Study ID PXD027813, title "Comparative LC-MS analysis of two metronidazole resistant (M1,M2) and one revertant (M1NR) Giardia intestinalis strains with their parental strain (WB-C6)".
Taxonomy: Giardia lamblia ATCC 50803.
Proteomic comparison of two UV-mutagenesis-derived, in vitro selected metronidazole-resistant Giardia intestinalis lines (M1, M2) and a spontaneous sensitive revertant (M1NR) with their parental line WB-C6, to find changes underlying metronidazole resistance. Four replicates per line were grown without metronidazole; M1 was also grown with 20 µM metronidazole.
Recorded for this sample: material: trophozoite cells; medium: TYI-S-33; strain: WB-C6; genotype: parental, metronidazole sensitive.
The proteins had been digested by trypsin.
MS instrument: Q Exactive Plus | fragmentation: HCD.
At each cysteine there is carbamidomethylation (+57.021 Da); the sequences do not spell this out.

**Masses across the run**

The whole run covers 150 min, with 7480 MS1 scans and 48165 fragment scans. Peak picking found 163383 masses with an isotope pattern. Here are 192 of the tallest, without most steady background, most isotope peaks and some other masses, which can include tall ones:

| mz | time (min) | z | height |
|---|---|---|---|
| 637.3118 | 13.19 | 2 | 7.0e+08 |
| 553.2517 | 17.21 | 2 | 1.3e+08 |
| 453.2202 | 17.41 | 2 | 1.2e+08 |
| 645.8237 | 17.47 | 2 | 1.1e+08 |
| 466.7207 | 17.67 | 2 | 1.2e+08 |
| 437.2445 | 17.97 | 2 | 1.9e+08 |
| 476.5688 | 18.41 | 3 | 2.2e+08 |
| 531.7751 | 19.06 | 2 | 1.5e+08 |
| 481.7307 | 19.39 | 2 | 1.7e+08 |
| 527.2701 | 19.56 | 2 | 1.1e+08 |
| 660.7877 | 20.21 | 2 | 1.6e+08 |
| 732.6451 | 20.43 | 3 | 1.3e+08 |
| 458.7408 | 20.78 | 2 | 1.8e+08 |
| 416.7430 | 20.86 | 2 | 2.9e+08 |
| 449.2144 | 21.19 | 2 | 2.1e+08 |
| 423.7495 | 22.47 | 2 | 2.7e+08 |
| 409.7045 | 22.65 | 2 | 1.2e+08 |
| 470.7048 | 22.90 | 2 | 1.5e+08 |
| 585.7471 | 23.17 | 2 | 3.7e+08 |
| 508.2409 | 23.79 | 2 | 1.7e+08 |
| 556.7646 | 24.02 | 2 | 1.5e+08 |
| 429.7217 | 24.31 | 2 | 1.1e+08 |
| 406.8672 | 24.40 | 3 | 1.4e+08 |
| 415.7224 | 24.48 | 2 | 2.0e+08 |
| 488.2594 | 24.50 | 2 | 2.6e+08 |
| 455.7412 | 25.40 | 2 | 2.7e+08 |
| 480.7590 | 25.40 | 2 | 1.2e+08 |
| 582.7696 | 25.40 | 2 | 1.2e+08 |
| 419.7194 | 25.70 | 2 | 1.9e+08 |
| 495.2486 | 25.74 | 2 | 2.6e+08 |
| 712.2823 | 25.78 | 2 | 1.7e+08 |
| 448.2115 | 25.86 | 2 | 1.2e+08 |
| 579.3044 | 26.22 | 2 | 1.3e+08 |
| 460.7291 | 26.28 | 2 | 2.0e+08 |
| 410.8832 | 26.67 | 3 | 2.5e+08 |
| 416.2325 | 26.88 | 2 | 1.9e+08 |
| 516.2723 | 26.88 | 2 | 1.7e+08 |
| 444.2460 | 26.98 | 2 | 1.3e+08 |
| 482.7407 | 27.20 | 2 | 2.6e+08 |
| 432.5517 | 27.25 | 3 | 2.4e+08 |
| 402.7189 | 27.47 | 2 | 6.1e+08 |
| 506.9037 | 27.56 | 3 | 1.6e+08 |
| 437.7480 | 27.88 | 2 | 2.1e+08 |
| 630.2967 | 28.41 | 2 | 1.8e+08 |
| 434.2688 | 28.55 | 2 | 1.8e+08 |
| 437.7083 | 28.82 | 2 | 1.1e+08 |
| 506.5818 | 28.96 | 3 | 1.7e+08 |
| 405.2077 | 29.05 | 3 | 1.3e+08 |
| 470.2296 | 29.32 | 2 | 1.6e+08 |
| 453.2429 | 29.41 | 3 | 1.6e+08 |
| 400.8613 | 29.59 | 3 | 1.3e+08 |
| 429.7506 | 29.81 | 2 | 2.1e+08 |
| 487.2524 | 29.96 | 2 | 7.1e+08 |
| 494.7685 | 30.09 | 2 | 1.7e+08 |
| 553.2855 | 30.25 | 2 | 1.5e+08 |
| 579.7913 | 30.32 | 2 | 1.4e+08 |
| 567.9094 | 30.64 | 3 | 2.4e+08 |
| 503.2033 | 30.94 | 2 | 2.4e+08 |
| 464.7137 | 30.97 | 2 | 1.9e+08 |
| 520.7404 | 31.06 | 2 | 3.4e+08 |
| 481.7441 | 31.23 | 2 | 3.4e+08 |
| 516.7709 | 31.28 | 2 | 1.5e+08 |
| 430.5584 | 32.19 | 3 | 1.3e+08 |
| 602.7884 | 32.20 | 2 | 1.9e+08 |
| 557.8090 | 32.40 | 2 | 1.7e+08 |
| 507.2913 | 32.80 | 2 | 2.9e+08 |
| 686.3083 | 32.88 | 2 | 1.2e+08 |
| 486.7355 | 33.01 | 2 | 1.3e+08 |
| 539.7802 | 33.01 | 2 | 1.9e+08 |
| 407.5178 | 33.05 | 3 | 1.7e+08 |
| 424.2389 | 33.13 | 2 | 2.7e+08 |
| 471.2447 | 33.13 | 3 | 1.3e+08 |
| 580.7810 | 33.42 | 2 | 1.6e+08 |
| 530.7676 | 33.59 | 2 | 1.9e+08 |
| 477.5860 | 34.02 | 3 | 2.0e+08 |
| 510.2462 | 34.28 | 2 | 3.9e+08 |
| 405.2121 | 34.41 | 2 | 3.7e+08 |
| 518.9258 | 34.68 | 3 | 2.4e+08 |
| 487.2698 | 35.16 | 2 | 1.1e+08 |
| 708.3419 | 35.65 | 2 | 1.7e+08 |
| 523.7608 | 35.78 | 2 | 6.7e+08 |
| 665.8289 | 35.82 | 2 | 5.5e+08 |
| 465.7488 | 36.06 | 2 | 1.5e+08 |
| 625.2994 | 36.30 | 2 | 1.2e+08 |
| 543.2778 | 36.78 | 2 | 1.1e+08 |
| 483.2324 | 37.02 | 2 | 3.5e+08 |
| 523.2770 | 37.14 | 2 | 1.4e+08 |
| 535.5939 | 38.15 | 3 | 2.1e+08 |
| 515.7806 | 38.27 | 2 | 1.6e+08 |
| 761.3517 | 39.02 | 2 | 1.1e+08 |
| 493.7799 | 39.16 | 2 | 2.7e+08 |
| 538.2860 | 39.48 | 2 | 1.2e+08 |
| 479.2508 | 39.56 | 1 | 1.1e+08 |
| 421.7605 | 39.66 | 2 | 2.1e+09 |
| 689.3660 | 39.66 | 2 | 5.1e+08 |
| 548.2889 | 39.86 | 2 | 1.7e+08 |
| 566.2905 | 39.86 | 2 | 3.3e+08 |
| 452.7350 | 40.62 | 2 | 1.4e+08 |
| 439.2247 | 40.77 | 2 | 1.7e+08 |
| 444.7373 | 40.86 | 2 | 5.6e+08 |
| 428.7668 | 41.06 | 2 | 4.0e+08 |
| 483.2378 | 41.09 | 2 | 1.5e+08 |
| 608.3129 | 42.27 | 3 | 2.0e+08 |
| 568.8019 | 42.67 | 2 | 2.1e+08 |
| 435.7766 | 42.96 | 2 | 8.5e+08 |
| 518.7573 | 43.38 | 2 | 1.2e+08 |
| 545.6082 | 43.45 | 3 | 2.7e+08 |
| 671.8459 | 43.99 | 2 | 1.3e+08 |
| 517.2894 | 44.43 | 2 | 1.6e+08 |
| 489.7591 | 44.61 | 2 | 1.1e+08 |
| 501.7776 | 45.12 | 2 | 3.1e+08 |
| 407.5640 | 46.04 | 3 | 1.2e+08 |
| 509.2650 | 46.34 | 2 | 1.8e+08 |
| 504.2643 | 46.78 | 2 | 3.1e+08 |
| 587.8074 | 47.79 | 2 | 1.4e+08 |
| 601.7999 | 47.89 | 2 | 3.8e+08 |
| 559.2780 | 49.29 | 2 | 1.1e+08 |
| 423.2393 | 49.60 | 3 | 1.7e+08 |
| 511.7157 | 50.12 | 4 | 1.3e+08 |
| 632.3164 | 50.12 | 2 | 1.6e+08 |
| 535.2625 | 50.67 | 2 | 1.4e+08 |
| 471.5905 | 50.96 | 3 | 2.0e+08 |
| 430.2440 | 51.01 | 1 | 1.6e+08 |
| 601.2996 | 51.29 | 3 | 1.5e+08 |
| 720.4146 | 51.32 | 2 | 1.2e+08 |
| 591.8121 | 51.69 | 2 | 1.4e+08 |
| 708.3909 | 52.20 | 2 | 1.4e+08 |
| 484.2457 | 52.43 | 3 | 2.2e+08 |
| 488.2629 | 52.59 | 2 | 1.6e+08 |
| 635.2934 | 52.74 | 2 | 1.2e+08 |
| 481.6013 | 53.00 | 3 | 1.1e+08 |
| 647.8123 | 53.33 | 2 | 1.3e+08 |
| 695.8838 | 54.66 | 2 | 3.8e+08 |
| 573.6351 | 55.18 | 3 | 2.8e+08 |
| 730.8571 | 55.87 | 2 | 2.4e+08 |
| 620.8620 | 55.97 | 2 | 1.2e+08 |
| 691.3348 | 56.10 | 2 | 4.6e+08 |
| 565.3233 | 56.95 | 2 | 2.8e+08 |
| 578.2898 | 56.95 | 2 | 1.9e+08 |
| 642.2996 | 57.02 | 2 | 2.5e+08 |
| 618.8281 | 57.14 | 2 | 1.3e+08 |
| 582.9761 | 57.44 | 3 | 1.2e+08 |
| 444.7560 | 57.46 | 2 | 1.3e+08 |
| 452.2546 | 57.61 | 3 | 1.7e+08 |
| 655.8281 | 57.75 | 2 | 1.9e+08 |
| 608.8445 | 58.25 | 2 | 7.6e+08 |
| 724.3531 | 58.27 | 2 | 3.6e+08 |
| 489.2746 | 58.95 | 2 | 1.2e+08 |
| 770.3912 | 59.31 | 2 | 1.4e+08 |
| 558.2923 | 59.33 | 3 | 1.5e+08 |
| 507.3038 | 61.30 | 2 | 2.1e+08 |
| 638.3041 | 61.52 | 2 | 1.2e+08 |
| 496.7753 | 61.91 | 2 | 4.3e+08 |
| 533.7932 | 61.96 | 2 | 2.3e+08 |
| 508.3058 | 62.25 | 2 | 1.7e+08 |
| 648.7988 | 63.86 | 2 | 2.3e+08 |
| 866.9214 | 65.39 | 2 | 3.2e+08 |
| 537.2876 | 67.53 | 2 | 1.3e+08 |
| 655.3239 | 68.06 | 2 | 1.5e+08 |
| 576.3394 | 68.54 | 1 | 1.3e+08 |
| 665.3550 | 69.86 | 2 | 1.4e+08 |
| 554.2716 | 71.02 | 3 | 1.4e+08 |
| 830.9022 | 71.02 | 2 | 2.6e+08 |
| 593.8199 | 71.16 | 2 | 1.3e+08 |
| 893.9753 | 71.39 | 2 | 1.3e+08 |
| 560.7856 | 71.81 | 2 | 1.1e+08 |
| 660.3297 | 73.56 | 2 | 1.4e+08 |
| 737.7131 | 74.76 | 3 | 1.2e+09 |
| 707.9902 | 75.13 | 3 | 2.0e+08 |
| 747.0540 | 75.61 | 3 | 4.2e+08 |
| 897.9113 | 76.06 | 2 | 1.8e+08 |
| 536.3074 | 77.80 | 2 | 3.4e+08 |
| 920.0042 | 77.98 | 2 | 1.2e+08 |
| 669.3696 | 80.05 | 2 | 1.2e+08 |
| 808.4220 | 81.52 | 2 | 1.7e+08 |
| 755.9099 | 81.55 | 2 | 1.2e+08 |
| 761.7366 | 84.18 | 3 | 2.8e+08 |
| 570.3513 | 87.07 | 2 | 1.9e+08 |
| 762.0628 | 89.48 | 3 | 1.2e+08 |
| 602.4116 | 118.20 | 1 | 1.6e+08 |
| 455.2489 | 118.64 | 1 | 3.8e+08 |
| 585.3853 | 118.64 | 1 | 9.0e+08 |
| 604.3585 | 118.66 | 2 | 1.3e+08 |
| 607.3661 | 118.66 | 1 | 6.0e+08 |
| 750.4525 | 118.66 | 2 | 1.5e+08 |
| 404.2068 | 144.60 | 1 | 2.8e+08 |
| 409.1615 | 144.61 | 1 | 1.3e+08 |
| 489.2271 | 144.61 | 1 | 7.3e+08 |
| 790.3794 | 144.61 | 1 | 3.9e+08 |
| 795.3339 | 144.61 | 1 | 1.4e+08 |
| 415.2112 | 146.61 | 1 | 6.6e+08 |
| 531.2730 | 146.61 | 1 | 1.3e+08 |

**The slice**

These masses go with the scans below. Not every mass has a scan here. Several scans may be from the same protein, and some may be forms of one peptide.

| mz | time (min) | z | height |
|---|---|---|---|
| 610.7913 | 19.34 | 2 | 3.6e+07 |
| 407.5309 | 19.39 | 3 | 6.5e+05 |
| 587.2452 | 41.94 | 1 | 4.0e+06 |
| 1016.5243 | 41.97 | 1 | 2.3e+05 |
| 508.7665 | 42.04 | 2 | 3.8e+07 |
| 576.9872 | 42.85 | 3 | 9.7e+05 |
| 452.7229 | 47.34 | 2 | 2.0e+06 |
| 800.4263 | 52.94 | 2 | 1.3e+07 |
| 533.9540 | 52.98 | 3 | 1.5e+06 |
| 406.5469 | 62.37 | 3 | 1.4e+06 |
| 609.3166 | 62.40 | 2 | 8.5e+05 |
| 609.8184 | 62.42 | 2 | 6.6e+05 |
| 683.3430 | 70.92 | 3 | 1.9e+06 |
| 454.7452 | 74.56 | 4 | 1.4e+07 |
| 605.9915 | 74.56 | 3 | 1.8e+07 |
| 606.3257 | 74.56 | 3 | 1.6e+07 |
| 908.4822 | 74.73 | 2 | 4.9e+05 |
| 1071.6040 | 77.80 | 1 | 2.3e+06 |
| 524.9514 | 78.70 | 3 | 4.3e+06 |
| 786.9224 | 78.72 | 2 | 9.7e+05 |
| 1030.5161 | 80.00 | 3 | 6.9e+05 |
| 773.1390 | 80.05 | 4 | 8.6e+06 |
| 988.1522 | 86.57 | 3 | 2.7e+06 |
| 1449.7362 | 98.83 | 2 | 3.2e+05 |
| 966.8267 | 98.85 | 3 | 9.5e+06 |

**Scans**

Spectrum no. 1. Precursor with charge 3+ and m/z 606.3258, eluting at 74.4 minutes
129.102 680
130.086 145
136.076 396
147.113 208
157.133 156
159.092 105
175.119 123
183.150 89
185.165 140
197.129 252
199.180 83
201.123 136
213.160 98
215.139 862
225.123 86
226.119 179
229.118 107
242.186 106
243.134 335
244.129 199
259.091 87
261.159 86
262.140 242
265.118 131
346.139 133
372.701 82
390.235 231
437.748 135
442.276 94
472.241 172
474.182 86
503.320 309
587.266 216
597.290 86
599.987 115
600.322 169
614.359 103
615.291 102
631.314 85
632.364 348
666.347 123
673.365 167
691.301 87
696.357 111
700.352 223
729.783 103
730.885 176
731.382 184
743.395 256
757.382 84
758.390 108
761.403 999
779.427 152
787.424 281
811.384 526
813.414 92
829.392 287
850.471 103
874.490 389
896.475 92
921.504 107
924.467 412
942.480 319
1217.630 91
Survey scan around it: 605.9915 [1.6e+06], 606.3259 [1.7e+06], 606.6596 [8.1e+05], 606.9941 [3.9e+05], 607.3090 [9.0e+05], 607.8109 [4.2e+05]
Fragment annotation:
  147.11 y1
  262.14 y2
  390.24 y3
  503.32 y4
  632.36 y5
  761.40 y6
  874.49 y7
  437.75 y7++
  1217.63 y10
  673.37 y11++
  730.89 y12++
  787.42 y13++
  243.13 b2
  829.39 b7
  942.48 b8
  129.10 y1-H2O
  130.09 y1-NH3
  244.13 y2-H2O
  614.36 y5-H2O
  743.40 y6-H2O
  225.12 b2-H2O
  696.36 b6-H2O
  811.38 b7-H2O
  924.47 b8-H2O
  215.14 a2
  599.99 precursor-H2O+++
  600.32 precursor-NH3+++
  201.12 int. LD-CO
  229.12 int. LD
  242.19 int. LK
  259.09 int. EE
  472.24 int. LDKD
  474.18 int. DKDD
  731.38 y12++ M+1
Match: ELLDKDDIIEELKDK at M+1, firm, 99%
Source protein: Ankyrin repeat protein 1 (GL50803_0041212, A0A644EYT1)

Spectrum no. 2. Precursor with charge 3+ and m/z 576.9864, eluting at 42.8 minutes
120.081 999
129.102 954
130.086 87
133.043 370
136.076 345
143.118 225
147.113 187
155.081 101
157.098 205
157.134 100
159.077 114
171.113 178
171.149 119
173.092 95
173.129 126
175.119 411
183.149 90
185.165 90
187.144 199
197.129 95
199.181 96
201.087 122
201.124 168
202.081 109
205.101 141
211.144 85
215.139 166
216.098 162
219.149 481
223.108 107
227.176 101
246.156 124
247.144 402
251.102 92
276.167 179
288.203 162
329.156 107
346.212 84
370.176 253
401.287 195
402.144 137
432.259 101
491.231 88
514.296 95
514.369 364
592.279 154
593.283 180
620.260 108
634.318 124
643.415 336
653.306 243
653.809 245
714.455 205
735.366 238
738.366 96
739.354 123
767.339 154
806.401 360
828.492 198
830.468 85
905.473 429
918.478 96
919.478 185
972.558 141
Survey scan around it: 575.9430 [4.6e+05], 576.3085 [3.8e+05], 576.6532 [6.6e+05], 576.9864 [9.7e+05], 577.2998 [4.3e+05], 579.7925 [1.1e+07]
Fragment annotation:
  175.12 y1
  288.20 y2
  401.29 y3
  514.37 y4
  643.42 y5
  714.46 y6
  828.49 y7
  972.56 y9
  514.30 b5
  735.37 y14-NH3++
Match: KISNANQGSNAELILR at M+1, firm, 99%
Source protein: Ankyrin repeat protein 1 (GL50803_0041212, A0A644EYT1)

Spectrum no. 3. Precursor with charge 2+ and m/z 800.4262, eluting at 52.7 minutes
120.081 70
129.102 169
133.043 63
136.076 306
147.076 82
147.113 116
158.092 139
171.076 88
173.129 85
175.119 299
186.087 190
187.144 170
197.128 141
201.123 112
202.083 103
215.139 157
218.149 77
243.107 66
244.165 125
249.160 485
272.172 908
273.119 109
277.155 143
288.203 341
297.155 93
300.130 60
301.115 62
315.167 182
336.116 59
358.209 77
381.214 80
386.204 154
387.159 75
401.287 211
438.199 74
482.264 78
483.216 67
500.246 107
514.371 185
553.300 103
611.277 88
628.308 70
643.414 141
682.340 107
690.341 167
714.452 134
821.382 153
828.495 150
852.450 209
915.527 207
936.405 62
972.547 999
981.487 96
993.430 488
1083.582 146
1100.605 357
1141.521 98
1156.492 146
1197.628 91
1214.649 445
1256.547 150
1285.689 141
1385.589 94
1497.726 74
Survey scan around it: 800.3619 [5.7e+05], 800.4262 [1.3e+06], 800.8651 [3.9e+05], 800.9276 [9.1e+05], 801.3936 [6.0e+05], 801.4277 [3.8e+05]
Fragment annotation:
  175.12 y1
  288.20 y2
  401.29 y3
  514.37 y4
  643.41 y5
  714.45 y6
  828.50 y7
  915.53 y8
  972.55 y9
  1100.61 y10
  1214.65 y11
  1285.69 y12
  201.12 b2
  315.17 b3
  386.20 b4
  500.25 b5
  628.31 b6
  158.09 y1-NH3
  1083.58 y10-NH3
  1197.63 y11-NH3
  297.16 b3-H2O
  483.22 b5-NH3
  611.28 b6-NH3
  173.13 a2
  358.21 a4
  186.09 int. NA
  202.08 int. SN
  243.11 int. NQ
  273.12 int. SNA
  300.13 int. NAN
Match: ISNANQGSNAELILR, firm, 99%
Source protein: Ankyrin repeat protein 1 (GL50803_0041212, A0A644EYT1)
Another precursor seems to contribute: LTEDCEGLEATYAK (2+), giving y1 147.11, b2 215.14, y2 218.15, y3 381.21, y4 482.26, y5 553.30, y6 682.34, y8 852.45, y9 981.49, y10 1141.52, y11 1256.55, y12 1385.59

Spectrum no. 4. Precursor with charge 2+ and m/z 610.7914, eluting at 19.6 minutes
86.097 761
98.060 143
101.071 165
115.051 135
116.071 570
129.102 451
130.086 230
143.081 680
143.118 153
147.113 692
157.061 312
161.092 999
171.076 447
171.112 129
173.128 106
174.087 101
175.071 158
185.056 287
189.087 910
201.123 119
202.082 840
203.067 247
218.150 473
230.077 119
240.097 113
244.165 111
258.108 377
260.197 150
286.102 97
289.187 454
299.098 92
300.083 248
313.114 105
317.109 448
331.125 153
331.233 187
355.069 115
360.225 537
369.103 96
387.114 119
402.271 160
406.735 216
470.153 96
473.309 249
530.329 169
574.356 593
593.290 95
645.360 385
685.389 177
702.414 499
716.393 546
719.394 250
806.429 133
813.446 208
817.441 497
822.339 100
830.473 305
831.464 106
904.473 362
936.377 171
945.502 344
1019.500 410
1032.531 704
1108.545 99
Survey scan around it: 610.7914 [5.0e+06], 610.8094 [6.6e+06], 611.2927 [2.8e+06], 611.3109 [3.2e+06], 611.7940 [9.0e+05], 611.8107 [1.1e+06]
Fragment annotation:
  147.11 y1
  260.20 y2
  331.23 y3
  402.27 y4
  530.33 y5
  645.36 y6
  716.39 y7
  817.44 y8
  904.47 y9
  1019.50 y10
  202.08 b2
  317.11 b3
  129.10 y1-H2O
  130.09 y1-NH3
  185.06 b2-NH3
  299.10 b3-H2O
  300.08 b3-NH3
  387.11 b4-NH3
  174.09 a2
  86.10 L/I immonium
  101.07 Q immonium
Match: SNDSTADQAALK, firm, 99%
Source protein: Ankyrin repeat protein 1 (GL50803_0041212, A0A644EYT1)

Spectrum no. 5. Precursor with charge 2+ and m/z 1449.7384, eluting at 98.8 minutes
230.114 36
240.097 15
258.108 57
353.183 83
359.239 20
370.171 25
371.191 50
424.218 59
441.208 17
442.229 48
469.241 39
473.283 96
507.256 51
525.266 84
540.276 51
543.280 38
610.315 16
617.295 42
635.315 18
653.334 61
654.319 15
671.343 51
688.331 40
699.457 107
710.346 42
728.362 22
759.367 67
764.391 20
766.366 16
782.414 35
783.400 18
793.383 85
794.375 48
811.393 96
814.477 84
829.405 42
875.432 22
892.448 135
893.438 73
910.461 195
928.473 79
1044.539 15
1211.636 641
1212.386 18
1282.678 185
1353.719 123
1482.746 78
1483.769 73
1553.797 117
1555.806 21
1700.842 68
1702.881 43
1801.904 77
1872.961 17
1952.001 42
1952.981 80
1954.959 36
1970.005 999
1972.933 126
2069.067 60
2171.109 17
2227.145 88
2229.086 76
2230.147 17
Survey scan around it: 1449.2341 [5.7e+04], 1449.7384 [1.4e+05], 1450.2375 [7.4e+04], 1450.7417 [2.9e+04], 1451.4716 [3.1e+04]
Fragment annotation:
  359.24 y3
  473.28 y4
  699.46 y6
  814.48 y7
  1211.64 y11
  1282.68 y12
  1353.72 y13
  1482.75 y14
  1553.80 y15
  1700.84 y16
  1801.90 y17
  1872.96 y18
  1970.01 y19
  2069.07 y20
  2227.15 y22
  258.11 b2
  371.19 b3
  442.23 b4
  543.28 b5
  671.34 b6
  728.36 b7
  829.41 b8
  928.47 b9
  892.45 y17-H2O++
  1952.00 y19-H2O
  1952.98 y19-NH3
  240.10 b2-H2O
  353.18 b3-H2O
  424.22 b4-H2O
  525.27 b5-H2O
  653.33 b6-H2O
  654.32 b6-NH3
  710.35 b7-H2O
  811.39 b8-H2O
  910.46 b9-H2O
  230.11 a2
  617.30 int. PATFAE
Match: EQLATQGTVPATFAEAAPANDDLINALR at M+1, firm, 99%
Source protein: Ankyrin repeat protein 1 (GL50803_0041212, A0A644EYT1)

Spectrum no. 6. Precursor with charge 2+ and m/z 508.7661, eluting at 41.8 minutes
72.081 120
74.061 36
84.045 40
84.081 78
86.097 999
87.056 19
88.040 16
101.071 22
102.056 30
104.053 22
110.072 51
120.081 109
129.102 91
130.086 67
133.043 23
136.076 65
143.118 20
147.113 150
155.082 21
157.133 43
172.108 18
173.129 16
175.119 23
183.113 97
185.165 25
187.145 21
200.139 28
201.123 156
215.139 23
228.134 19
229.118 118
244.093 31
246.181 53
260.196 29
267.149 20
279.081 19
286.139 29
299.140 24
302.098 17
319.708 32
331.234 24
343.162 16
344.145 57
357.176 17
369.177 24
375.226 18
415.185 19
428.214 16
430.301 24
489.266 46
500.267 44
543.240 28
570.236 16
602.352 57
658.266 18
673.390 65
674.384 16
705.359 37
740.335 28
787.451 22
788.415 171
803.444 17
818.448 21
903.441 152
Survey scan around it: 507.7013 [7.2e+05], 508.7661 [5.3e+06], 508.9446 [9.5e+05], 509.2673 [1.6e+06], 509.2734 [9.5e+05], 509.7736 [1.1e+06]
Fragment annotation:
  147.11 y1
  246.18 y2
  375.23 y3
  489.27 y4
  602.35 y5
  673.39 y6
  788.42 y7
  903.44 y8
  229.12 b2
  344.15 b3
  415.19 b4
  129.10 y1-H2O
  130.09 y1-NH3
  201.12 a2
  200.14 int. LN-CO
  228.13 int. LN
  244.09 int. NE
  302.10 int. DDA
  343.16 int. NEV
  357.18 int. LNE
  428.21 int. ALNE
  72.08 V immonium
  84.05 E-H2O immonium
  84.08 K-NH3 immonium
  86.10 L/I immonium
  87.06 N immonium
  88.04 D immonium
  102.06 E immonium
Match: LDDALNEVK, firm, 99%
Source protein: Ankyrin repeat protein 1 (GL50803_0041212, A0A644EYT1)

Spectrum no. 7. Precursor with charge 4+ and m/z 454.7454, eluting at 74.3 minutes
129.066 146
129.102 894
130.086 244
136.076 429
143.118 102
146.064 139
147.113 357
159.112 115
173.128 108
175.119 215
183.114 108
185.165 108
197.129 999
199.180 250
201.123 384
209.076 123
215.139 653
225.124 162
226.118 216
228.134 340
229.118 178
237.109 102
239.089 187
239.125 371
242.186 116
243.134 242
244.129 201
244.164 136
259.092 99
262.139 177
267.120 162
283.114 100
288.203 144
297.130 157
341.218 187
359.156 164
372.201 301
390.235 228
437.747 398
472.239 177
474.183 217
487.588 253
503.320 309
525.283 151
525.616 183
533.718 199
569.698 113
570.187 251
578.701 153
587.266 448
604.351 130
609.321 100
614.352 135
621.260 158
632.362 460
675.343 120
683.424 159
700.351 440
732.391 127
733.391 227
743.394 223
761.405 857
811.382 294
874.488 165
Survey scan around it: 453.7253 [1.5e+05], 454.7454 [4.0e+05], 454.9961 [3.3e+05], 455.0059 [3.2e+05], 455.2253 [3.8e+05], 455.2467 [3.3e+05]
Fragment annotation:
  147.11 y1
  262.14 y2
  390.24 y3
  503.32 y4
  632.36 y5
  761.41 y6
  874.49 y7
  437.75 y7++
  609.32 y10++
  487.59 y12+++
  525.28 y13+++
  243.13 b2
  129.10 y1-H2O
  130.09 y1-NH3
  244.13 y2-H2O
  614.35 y5-H2O
  743.39 y6-H2O
  372.20 y6-H2O++
  225.12 b2-H2O
  811.38 b7-H2O
  215.14 a2
  359.16 int. DKD
  472.24 int. LDKD
  474.18 int. DKDD
  525.62 y13+++ M+1
Match: ELLDKDDIIEELKDK, firm, 99%
Source protein: Ankyrin repeat protein 1 (GL50803_0041212, A0A644EYT1)

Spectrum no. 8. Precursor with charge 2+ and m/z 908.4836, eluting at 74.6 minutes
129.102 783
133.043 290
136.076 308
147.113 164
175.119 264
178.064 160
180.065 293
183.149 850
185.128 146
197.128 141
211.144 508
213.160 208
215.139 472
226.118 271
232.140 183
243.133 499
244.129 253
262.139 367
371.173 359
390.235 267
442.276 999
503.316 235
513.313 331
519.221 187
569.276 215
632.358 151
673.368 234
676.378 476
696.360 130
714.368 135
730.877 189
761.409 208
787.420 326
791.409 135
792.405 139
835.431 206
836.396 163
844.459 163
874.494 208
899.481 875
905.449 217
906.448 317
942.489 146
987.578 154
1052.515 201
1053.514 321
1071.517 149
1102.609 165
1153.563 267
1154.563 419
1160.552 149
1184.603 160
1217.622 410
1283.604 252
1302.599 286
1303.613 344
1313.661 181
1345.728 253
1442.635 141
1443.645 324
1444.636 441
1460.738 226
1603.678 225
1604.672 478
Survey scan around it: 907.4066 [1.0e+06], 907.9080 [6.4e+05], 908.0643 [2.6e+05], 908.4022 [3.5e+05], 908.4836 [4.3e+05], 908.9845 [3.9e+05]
The same neutral mass as scan 7, in a different charge state and at about the same time. Shared peaks include scan 7's b2, y1, y2, y3, y4, y5, y6 and y7.
Fragment annotation:
  147.11 y1
  262.14 y2
  390.24 y3
  503.32 y4
  632.36 y5
  761.41 y6
  874.49 y7
  987.58 y8
  1102.61 y9
  1217.62 y10
  1345.73 y11
  673.37 y11++
  1460.74 y12
  730.88 y12++
  787.42 y13++
  243.13 b2
  714.37 b6
  942.49 b8
  1184.60 b10
  1313.66 b11
  835.43 b14++
  129.10 y1-H2O
  244.13 y2-H2O
  696.36 b6-H2O
  215.14 a2
  899.48 precursor-H2O++
Match: ELLDKDDIIEELKDK, firm, 99%
Source protein: Ankyrin repeat protein 1 (GL50803_0041212, A0A644EYT1)

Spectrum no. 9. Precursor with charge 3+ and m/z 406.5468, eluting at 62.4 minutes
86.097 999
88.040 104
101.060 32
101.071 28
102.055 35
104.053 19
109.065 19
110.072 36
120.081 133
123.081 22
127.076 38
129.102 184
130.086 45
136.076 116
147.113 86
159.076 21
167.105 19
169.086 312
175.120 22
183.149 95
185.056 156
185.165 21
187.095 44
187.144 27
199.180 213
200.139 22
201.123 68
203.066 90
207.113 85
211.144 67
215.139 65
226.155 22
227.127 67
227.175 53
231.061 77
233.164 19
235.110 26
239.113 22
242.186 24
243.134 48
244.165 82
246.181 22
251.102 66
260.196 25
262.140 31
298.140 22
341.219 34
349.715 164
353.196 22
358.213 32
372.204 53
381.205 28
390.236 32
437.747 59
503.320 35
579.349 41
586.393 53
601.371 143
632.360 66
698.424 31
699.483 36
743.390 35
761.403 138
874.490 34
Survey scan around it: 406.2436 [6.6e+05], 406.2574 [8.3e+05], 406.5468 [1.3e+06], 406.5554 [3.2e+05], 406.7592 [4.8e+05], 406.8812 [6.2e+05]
Against scan 7, this peptide measures about 598.33 Da lighter. Recurring here: scan 7's y1, y2, y3, y4, y5, y6, y7 and y7++.
Fragment annotation:
  147.11 y1
  262.14 y2
  390.24 y3
  503.32 y4
  632.36 y5
  761.40 y6
  381.21 y6++
  874.49 y7
  437.75 y7++
  231.06 b2
  129.10 y1-H2O
  130.09 y1-NH3
  743.39 y6-H2O
  372.20 y6-H2O++
  88.04 a1
  203.07 a2
  86.10 L/I immonium
  102.06 E immonium
Match: DDIIEELKDK, firm, 99%
Source protein: Ankyrin repeat protein 1 (GL50803_0041212, A0A644EYT1)

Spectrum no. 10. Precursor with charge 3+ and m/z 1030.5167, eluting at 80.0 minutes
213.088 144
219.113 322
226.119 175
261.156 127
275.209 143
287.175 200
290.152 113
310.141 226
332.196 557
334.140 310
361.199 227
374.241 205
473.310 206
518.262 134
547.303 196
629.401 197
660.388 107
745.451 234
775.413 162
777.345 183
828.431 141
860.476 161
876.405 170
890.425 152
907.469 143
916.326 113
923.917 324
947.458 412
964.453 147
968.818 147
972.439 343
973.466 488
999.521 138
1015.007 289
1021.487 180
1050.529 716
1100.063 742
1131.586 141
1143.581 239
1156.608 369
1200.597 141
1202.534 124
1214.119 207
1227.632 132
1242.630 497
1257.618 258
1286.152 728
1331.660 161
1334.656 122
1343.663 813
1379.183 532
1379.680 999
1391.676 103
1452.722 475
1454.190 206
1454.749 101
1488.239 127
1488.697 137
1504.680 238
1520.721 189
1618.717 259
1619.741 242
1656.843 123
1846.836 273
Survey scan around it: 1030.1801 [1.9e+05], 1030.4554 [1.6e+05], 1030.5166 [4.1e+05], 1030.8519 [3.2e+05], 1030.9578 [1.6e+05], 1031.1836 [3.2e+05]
Fragment annotation:
  275.21 y2
  745.45 y6
  860.48 y7
  1131.59 y10
  1331.66 y12
  1656.84 y15
  1015.01 y18++
  1050.53 y19++
  1100.06 y20++
  1156.61 y21++
  1214.12 y22++
  1242.63 y23++
  1286.15 y24++
  1343.66 y25++
  1379.18 y26++
  1452.72 y27++
  968.82 y27+++
  1488.24 y28++
  332.20 b3
  518.26 b5
  777.35 b8
  890.43 b9
  1334.66 y25-H2O++
  219.11 int. AF
  290.15 int. AFA
  334.14 int. FAD
  1379.68 y26++ M+1
Match: LAFADSGDIVASERPVEAEVGDDEEVLKK at M+1, firm, 99%
Source protein: Ankyrin repeat protein 1 (GL50803_0041212, A0A644EYT1)

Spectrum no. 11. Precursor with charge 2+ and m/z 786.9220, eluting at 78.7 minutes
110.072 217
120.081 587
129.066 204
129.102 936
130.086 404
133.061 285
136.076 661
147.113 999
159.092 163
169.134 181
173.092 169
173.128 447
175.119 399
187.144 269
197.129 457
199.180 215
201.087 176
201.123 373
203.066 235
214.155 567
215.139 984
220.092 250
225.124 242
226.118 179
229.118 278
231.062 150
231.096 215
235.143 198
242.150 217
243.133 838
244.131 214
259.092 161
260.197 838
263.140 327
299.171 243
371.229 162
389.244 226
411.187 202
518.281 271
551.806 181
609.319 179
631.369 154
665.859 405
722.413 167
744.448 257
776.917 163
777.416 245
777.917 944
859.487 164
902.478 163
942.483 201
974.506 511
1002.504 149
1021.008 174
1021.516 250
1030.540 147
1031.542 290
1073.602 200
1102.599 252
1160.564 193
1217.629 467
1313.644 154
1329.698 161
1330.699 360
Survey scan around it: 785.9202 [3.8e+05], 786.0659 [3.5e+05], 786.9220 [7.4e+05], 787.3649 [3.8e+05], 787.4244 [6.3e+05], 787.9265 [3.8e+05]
Relative to scan 7, this peptide measures about 243.12 Da lighter. Shared peaks include that scan's b2 and y1. Moved by the same mass: that scan's y4 to 260.20 (y2 here), y5 to 389.24 (y3 here), y6 to 518.28 (y4 here), y7 to 631.37 (y5 here).
Fragment annotation:
  147.11 y1
  260.20 y2
  389.24 y3
  518.28 y4
  631.37 y5
  744.45 y6
  859.49 y7
  974.51 y8
  1102.60 y9
  551.81 y9++
  1217.63 y10
  609.32 y10++
  1330.70 y11
  665.86 y11++
  722.41 y12++
  243.13 b2
  942.48 b8
  1313.64 b11
  129.10 y1-H2O
  130.09 y1-NH3
  371.23 y3-H2O
  225.12 b2-H2O
  215.14 a2
  777.92 precursor-H2O++
  201.12 int. LD-CO
  203.07 int. DD-CO
  229.12 int. LD
  231.06 int. DD
  231.10 int. EE-CO
  244.13 int. DK
  259.09 int. EE
Match: ELLDKDDIIEELK, firm, 99%
Source protein: Ankyrin repeat protein 1 (GL50803_0041212, A0A644EYT1)

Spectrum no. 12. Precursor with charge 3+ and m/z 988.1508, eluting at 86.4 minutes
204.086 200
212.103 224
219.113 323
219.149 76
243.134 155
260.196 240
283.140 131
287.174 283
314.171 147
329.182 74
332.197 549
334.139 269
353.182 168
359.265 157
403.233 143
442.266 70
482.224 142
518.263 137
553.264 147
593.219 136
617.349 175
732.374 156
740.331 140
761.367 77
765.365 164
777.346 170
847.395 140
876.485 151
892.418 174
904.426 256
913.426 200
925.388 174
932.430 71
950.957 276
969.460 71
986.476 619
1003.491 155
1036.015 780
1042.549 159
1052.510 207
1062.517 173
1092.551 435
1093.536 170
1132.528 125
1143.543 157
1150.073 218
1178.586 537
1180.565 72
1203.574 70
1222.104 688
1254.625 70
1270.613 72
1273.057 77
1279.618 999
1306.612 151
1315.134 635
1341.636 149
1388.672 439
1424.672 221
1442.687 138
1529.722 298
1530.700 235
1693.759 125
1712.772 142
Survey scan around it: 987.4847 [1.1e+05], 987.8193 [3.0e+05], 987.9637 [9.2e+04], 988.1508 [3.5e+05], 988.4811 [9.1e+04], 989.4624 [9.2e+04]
Fragment annotation:
  260.20 y2
  359.27 y3
  617.35 y5
  732.37 y6
  847.40 y7
  904.43 y8
  1003.49 y9
  1132.53 y10
  1203.57 y11
  950.96 y17++
  986.48 y18++
  1036.02 y19++
  1092.55 y20++
  1150.07 y21++
  1178.59 y22++
  1222.10 y23++
  1279.62 y24++
  1315.13 y25++
  1388.67 y26++
  332.20 b3
  403.23 b4
  518.26 b5
  777.35 b8
  1270.61 y24-H2O++
  1306.61 y25-NH3++
  219.11 int. AF
  334.14 int. FAD
Match: LAFADSGDIVASERPVEAEVGDDEEVLK at M+2, firm, 99%
Source protein: Ankyrin repeat protein 1 (GL50803_0041212, A0A644EYT1)

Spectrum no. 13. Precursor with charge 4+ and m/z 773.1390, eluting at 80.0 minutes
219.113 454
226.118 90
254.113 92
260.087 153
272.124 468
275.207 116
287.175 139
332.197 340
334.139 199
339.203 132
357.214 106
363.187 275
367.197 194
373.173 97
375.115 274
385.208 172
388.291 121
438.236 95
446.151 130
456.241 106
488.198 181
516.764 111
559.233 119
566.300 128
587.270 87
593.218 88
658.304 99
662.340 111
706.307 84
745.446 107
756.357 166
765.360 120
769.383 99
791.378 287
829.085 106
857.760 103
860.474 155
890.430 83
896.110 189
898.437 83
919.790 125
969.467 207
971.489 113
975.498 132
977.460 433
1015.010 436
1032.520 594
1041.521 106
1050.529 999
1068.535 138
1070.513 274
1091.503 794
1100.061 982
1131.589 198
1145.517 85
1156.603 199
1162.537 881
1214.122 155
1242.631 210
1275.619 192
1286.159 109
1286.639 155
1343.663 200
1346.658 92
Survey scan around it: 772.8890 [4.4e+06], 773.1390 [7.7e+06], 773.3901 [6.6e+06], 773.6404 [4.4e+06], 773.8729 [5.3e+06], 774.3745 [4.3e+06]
Fragment annotation:
  275.21 y2
  388.29 y3
  745.45 y6
  860.47 y7
  975.50 y8
  1032.52 y9
  516.76 y9++
  1131.59 y10
  566.30 y10++
  971.49 y17++
  1015.01 y18++
  1050.53 y19++
  1100.06 y20++
  1156.60 y21++
  1214.12 y22++
  1242.63 y23++
  1286.16 y24++
  857.76 y24+++
  1343.66 y25++
  896.11 y25+++
  919.79 y26+++
  332.20 b3
  890.43 b9
  1041.52 y19-H2O++
  219.11 int. AF
  260.09 int. DSG
  272.12 int. VGD
  334.14 int. FAD
  373.17 int. SGDI
  375.12 int. DSGD
  385.21 int. GDIV
Match: LAFADSGDIVASERPVEAEVGDDEEVLKK at M+1, firm, 99%
Source protein: Ankyrin repeat protein 1 (GL50803_0041212, A0A644EYT1)

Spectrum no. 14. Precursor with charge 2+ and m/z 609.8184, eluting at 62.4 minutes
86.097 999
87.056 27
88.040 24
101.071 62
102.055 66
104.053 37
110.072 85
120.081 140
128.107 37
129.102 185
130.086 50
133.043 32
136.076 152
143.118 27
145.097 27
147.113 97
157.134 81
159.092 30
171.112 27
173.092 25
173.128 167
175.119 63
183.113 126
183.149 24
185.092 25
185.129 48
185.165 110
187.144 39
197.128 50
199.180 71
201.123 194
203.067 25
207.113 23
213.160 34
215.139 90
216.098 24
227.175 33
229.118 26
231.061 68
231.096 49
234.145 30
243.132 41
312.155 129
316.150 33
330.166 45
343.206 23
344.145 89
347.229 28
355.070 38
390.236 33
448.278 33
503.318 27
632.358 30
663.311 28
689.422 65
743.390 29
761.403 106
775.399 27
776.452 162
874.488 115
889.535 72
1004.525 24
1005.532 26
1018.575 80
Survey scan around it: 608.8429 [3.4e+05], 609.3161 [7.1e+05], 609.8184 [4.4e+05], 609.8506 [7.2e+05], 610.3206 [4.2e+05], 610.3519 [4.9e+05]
Fragment annotation:
  147.11 y1
  390.24 y3
  503.32 y4
  632.36 y5
  761.40 y6
  874.49 y7
  231.06 b2
  344.15 b3
  129.10 y1-H2O
  130.09 y1-NH3
  743.39 y6-H2O
  88.04 a1
  203.07 a2
  316.15 a3
  86.10 L/I immonium
  102.06 E immonium
Match: DDIIEELKDK at M+1, firm, 99%
Source protein: Ankyrin repeat protein 1 (GL50803_0041212, A0A644EYT1)

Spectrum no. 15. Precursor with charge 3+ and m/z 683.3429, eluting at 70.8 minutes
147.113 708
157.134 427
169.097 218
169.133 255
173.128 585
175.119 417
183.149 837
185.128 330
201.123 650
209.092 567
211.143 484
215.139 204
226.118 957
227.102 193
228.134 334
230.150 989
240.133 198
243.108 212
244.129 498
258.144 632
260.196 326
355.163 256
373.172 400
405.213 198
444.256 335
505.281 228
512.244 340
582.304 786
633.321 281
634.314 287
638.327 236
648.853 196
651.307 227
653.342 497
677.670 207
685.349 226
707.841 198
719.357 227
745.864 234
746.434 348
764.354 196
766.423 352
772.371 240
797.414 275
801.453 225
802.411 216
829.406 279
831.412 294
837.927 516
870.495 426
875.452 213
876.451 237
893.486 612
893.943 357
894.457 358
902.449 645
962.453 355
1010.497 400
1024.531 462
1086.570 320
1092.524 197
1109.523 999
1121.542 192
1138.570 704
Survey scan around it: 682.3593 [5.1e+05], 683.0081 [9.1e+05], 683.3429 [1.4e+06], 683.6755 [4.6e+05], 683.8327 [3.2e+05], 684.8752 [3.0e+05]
Fragment annotation:
  147.11 y1
  260.20 y2
  505.28 y4
  746.43 y6
  893.49 y7
  1024.53 y8
  1138.57 y9
  638.33 y10++
  745.86 y12++
  802.41 y13++
  837.93 y14++
  902.45 y15++
  244.13 b2
  373.17 b3
  772.37 b7
  512.24 b9++
  651.31 b11++
  707.84 b12++
  876.45 y7-NH3
  1121.54 y9-NH3
  829.41 y14-NH3++
  893.94 y15-NH3++
  226.12 b2-H2O
  227.10 b2-NH3
  355.16 b3-H2O
Match: DKEALNTHNMFLQNMIK at M+1, firm, 99%
Source protein: Ankyrin repeat protein 1 (GL50803_0041212, A0A644EYT1)

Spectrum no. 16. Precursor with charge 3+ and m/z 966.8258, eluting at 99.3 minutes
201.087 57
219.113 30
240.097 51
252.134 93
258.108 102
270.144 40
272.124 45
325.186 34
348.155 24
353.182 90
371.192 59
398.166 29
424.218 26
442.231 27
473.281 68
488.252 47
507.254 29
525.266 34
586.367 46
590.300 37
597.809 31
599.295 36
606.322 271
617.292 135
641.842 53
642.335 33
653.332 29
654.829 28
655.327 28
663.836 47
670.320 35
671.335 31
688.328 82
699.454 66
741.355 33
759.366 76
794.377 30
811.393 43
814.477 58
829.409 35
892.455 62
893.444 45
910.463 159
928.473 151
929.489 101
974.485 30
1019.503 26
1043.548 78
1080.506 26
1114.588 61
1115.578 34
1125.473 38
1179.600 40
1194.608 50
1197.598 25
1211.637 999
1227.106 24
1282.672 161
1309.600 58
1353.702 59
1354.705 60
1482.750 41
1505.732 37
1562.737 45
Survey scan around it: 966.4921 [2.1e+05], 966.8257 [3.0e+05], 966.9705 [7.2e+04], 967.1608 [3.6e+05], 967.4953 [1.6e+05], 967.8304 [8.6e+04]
Fragment annotation:
  473.28 y4
  586.37 y5
  699.45 y6
  814.48 y7
  1043.55 y9
  1114.59 y10
  1211.64 y11
  606.32 y11++
  1282.67 y12
  641.84 y12++
  1353.70 y13
  1482.75 y14
  258.11 b2
  371.19 b3
  442.23 b4
  671.34 b6
  829.41 b8
  928.47 b9
  1197.60 b12
  1194.61 y11-NH3
  597.81 y11-NH3++
  892.46 y17-H2O++
  240.10 b2-H2O
  353.18 b3-H2O
  424.22 b4-H2O
  525.27 b5-H2O
  653.33 b6-H2O
  811.39 b8-H2O
  910.46 b9-H2O
  1179.60 b12-H2O
  201.09 int. AE
  219.11 int. FA
  252.13 int. PAT-H2O
  270.14 int. PAT
  272.12 int. AEA
  348.16 int. FAE
  398.17 int. PAND
  488.25 int. PATFA
  617.29 int. PATFAE
  1354.71 y13 M+1
Match: EQLATQGTVPATFAEAAPANDDLINALR at M+1, firm, 99%
Source protein: Ankyrin repeat protein 1 (GL50803_0041212, A0A644EYT1)

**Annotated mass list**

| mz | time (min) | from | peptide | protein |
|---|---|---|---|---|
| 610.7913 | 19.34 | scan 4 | SNDSTADQAALK | Ankyrin repeat protein 1 (A0A644EYT1) |
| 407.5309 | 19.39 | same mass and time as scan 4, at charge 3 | SNDSTADQAALK | Ankyrin repeat protein 1 (A0A644EYT1) |
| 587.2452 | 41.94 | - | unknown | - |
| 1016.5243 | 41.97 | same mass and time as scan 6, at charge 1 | LDDALNEVK | Ankyrin repeat protein 1 (A0A644EYT1) |
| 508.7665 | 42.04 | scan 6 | LDDALNEVK | Ankyrin repeat protein 1 (A0A644EYT1) |
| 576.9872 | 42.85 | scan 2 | KISNANQGSNAELILR at M+1 | Ankyrin repeat protein 1 (A0A644EYT1) |
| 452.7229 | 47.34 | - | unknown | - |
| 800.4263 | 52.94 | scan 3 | ISNANQGSNAELILR | Ankyrin repeat protein 1 (A0A644EYT1) |
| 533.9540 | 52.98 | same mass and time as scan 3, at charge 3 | ISNANQGSNAELILR | Ankyrin repeat protein 1 (A0A644EYT1) |
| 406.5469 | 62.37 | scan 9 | DDIIEELKDK | Ankyrin repeat protein 1 (A0A644EYT1) |
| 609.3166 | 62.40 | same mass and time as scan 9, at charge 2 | DDIIEELKDK | Ankyrin repeat protein 1 (A0A644EYT1) |
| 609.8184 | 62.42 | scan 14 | DDIIEELKDK at M+1 | Ankyrin repeat protein 1 (A0A644EYT1) |
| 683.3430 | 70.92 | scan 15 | DKEALNTHNMFLQNMIK at M+1 | Ankyrin repeat protein 1 (A0A644EYT1) |
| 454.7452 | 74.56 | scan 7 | ELLDKDDIIEELKDK | Ankyrin repeat protein 1 (A0A644EYT1) |
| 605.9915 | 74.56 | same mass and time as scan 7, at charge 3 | ELLDKDDIIEELKDK | Ankyrin repeat protein 1 (A0A644EYT1) |
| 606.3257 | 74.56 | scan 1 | ELLDKDDIIEELKDK at M+1 | Ankyrin repeat protein 1 (A0A644EYT1) |
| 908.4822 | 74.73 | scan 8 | ELLDKDDIIEELKDK | Ankyrin repeat protein 1 (A0A644EYT1) |
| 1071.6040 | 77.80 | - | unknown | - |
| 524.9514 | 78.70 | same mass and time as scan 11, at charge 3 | ELLDKDDIIEELK | Ankyrin repeat protein 1 (A0A644EYT1) |
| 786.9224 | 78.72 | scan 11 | ELLDKDDIIEELK | Ankyrin repeat protein 1 (A0A644EYT1) |
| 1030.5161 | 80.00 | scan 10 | LAFADSGDIVASERPVEAEVGDDEEVLKK at M+1 | Ankyrin repeat protein 1 (A0A644EYT1) |
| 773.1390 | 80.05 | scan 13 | LAFADSGDIVASERPVEAEVGDDEEVLKK at M+1 | Ankyrin repeat protein 1 (A0A644EYT1) |
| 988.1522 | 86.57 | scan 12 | LAFADSGDIVASERPVEAEVGDDEEVLK at M+2 | Ankyrin repeat protein 1 (A0A644EYT1) |
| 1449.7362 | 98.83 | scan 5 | EQLATQGTVPATFAEAAPANDDLINALR at M+1 | Ankyrin repeat protein 1 (A0A644EYT1) |
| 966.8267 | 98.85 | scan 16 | EQLATQGTVPATFAEAAPANDDLINALR at M+1 | Ankyrin repeat protein 1 (A0A644EYT1) |

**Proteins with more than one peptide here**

- Scans 1, 2, 3, 4, 5, 6, 7, 8, 9, 10, 11, 12, 13, 14, 15 and 16: 11 peptides of Ankyrin repeat protein 1 (GL50803_0041212, A0A644EYT1). These scans cover residues 780-788, 804-820, 831-842, 864-891 and 914-972 of its 1620 residues.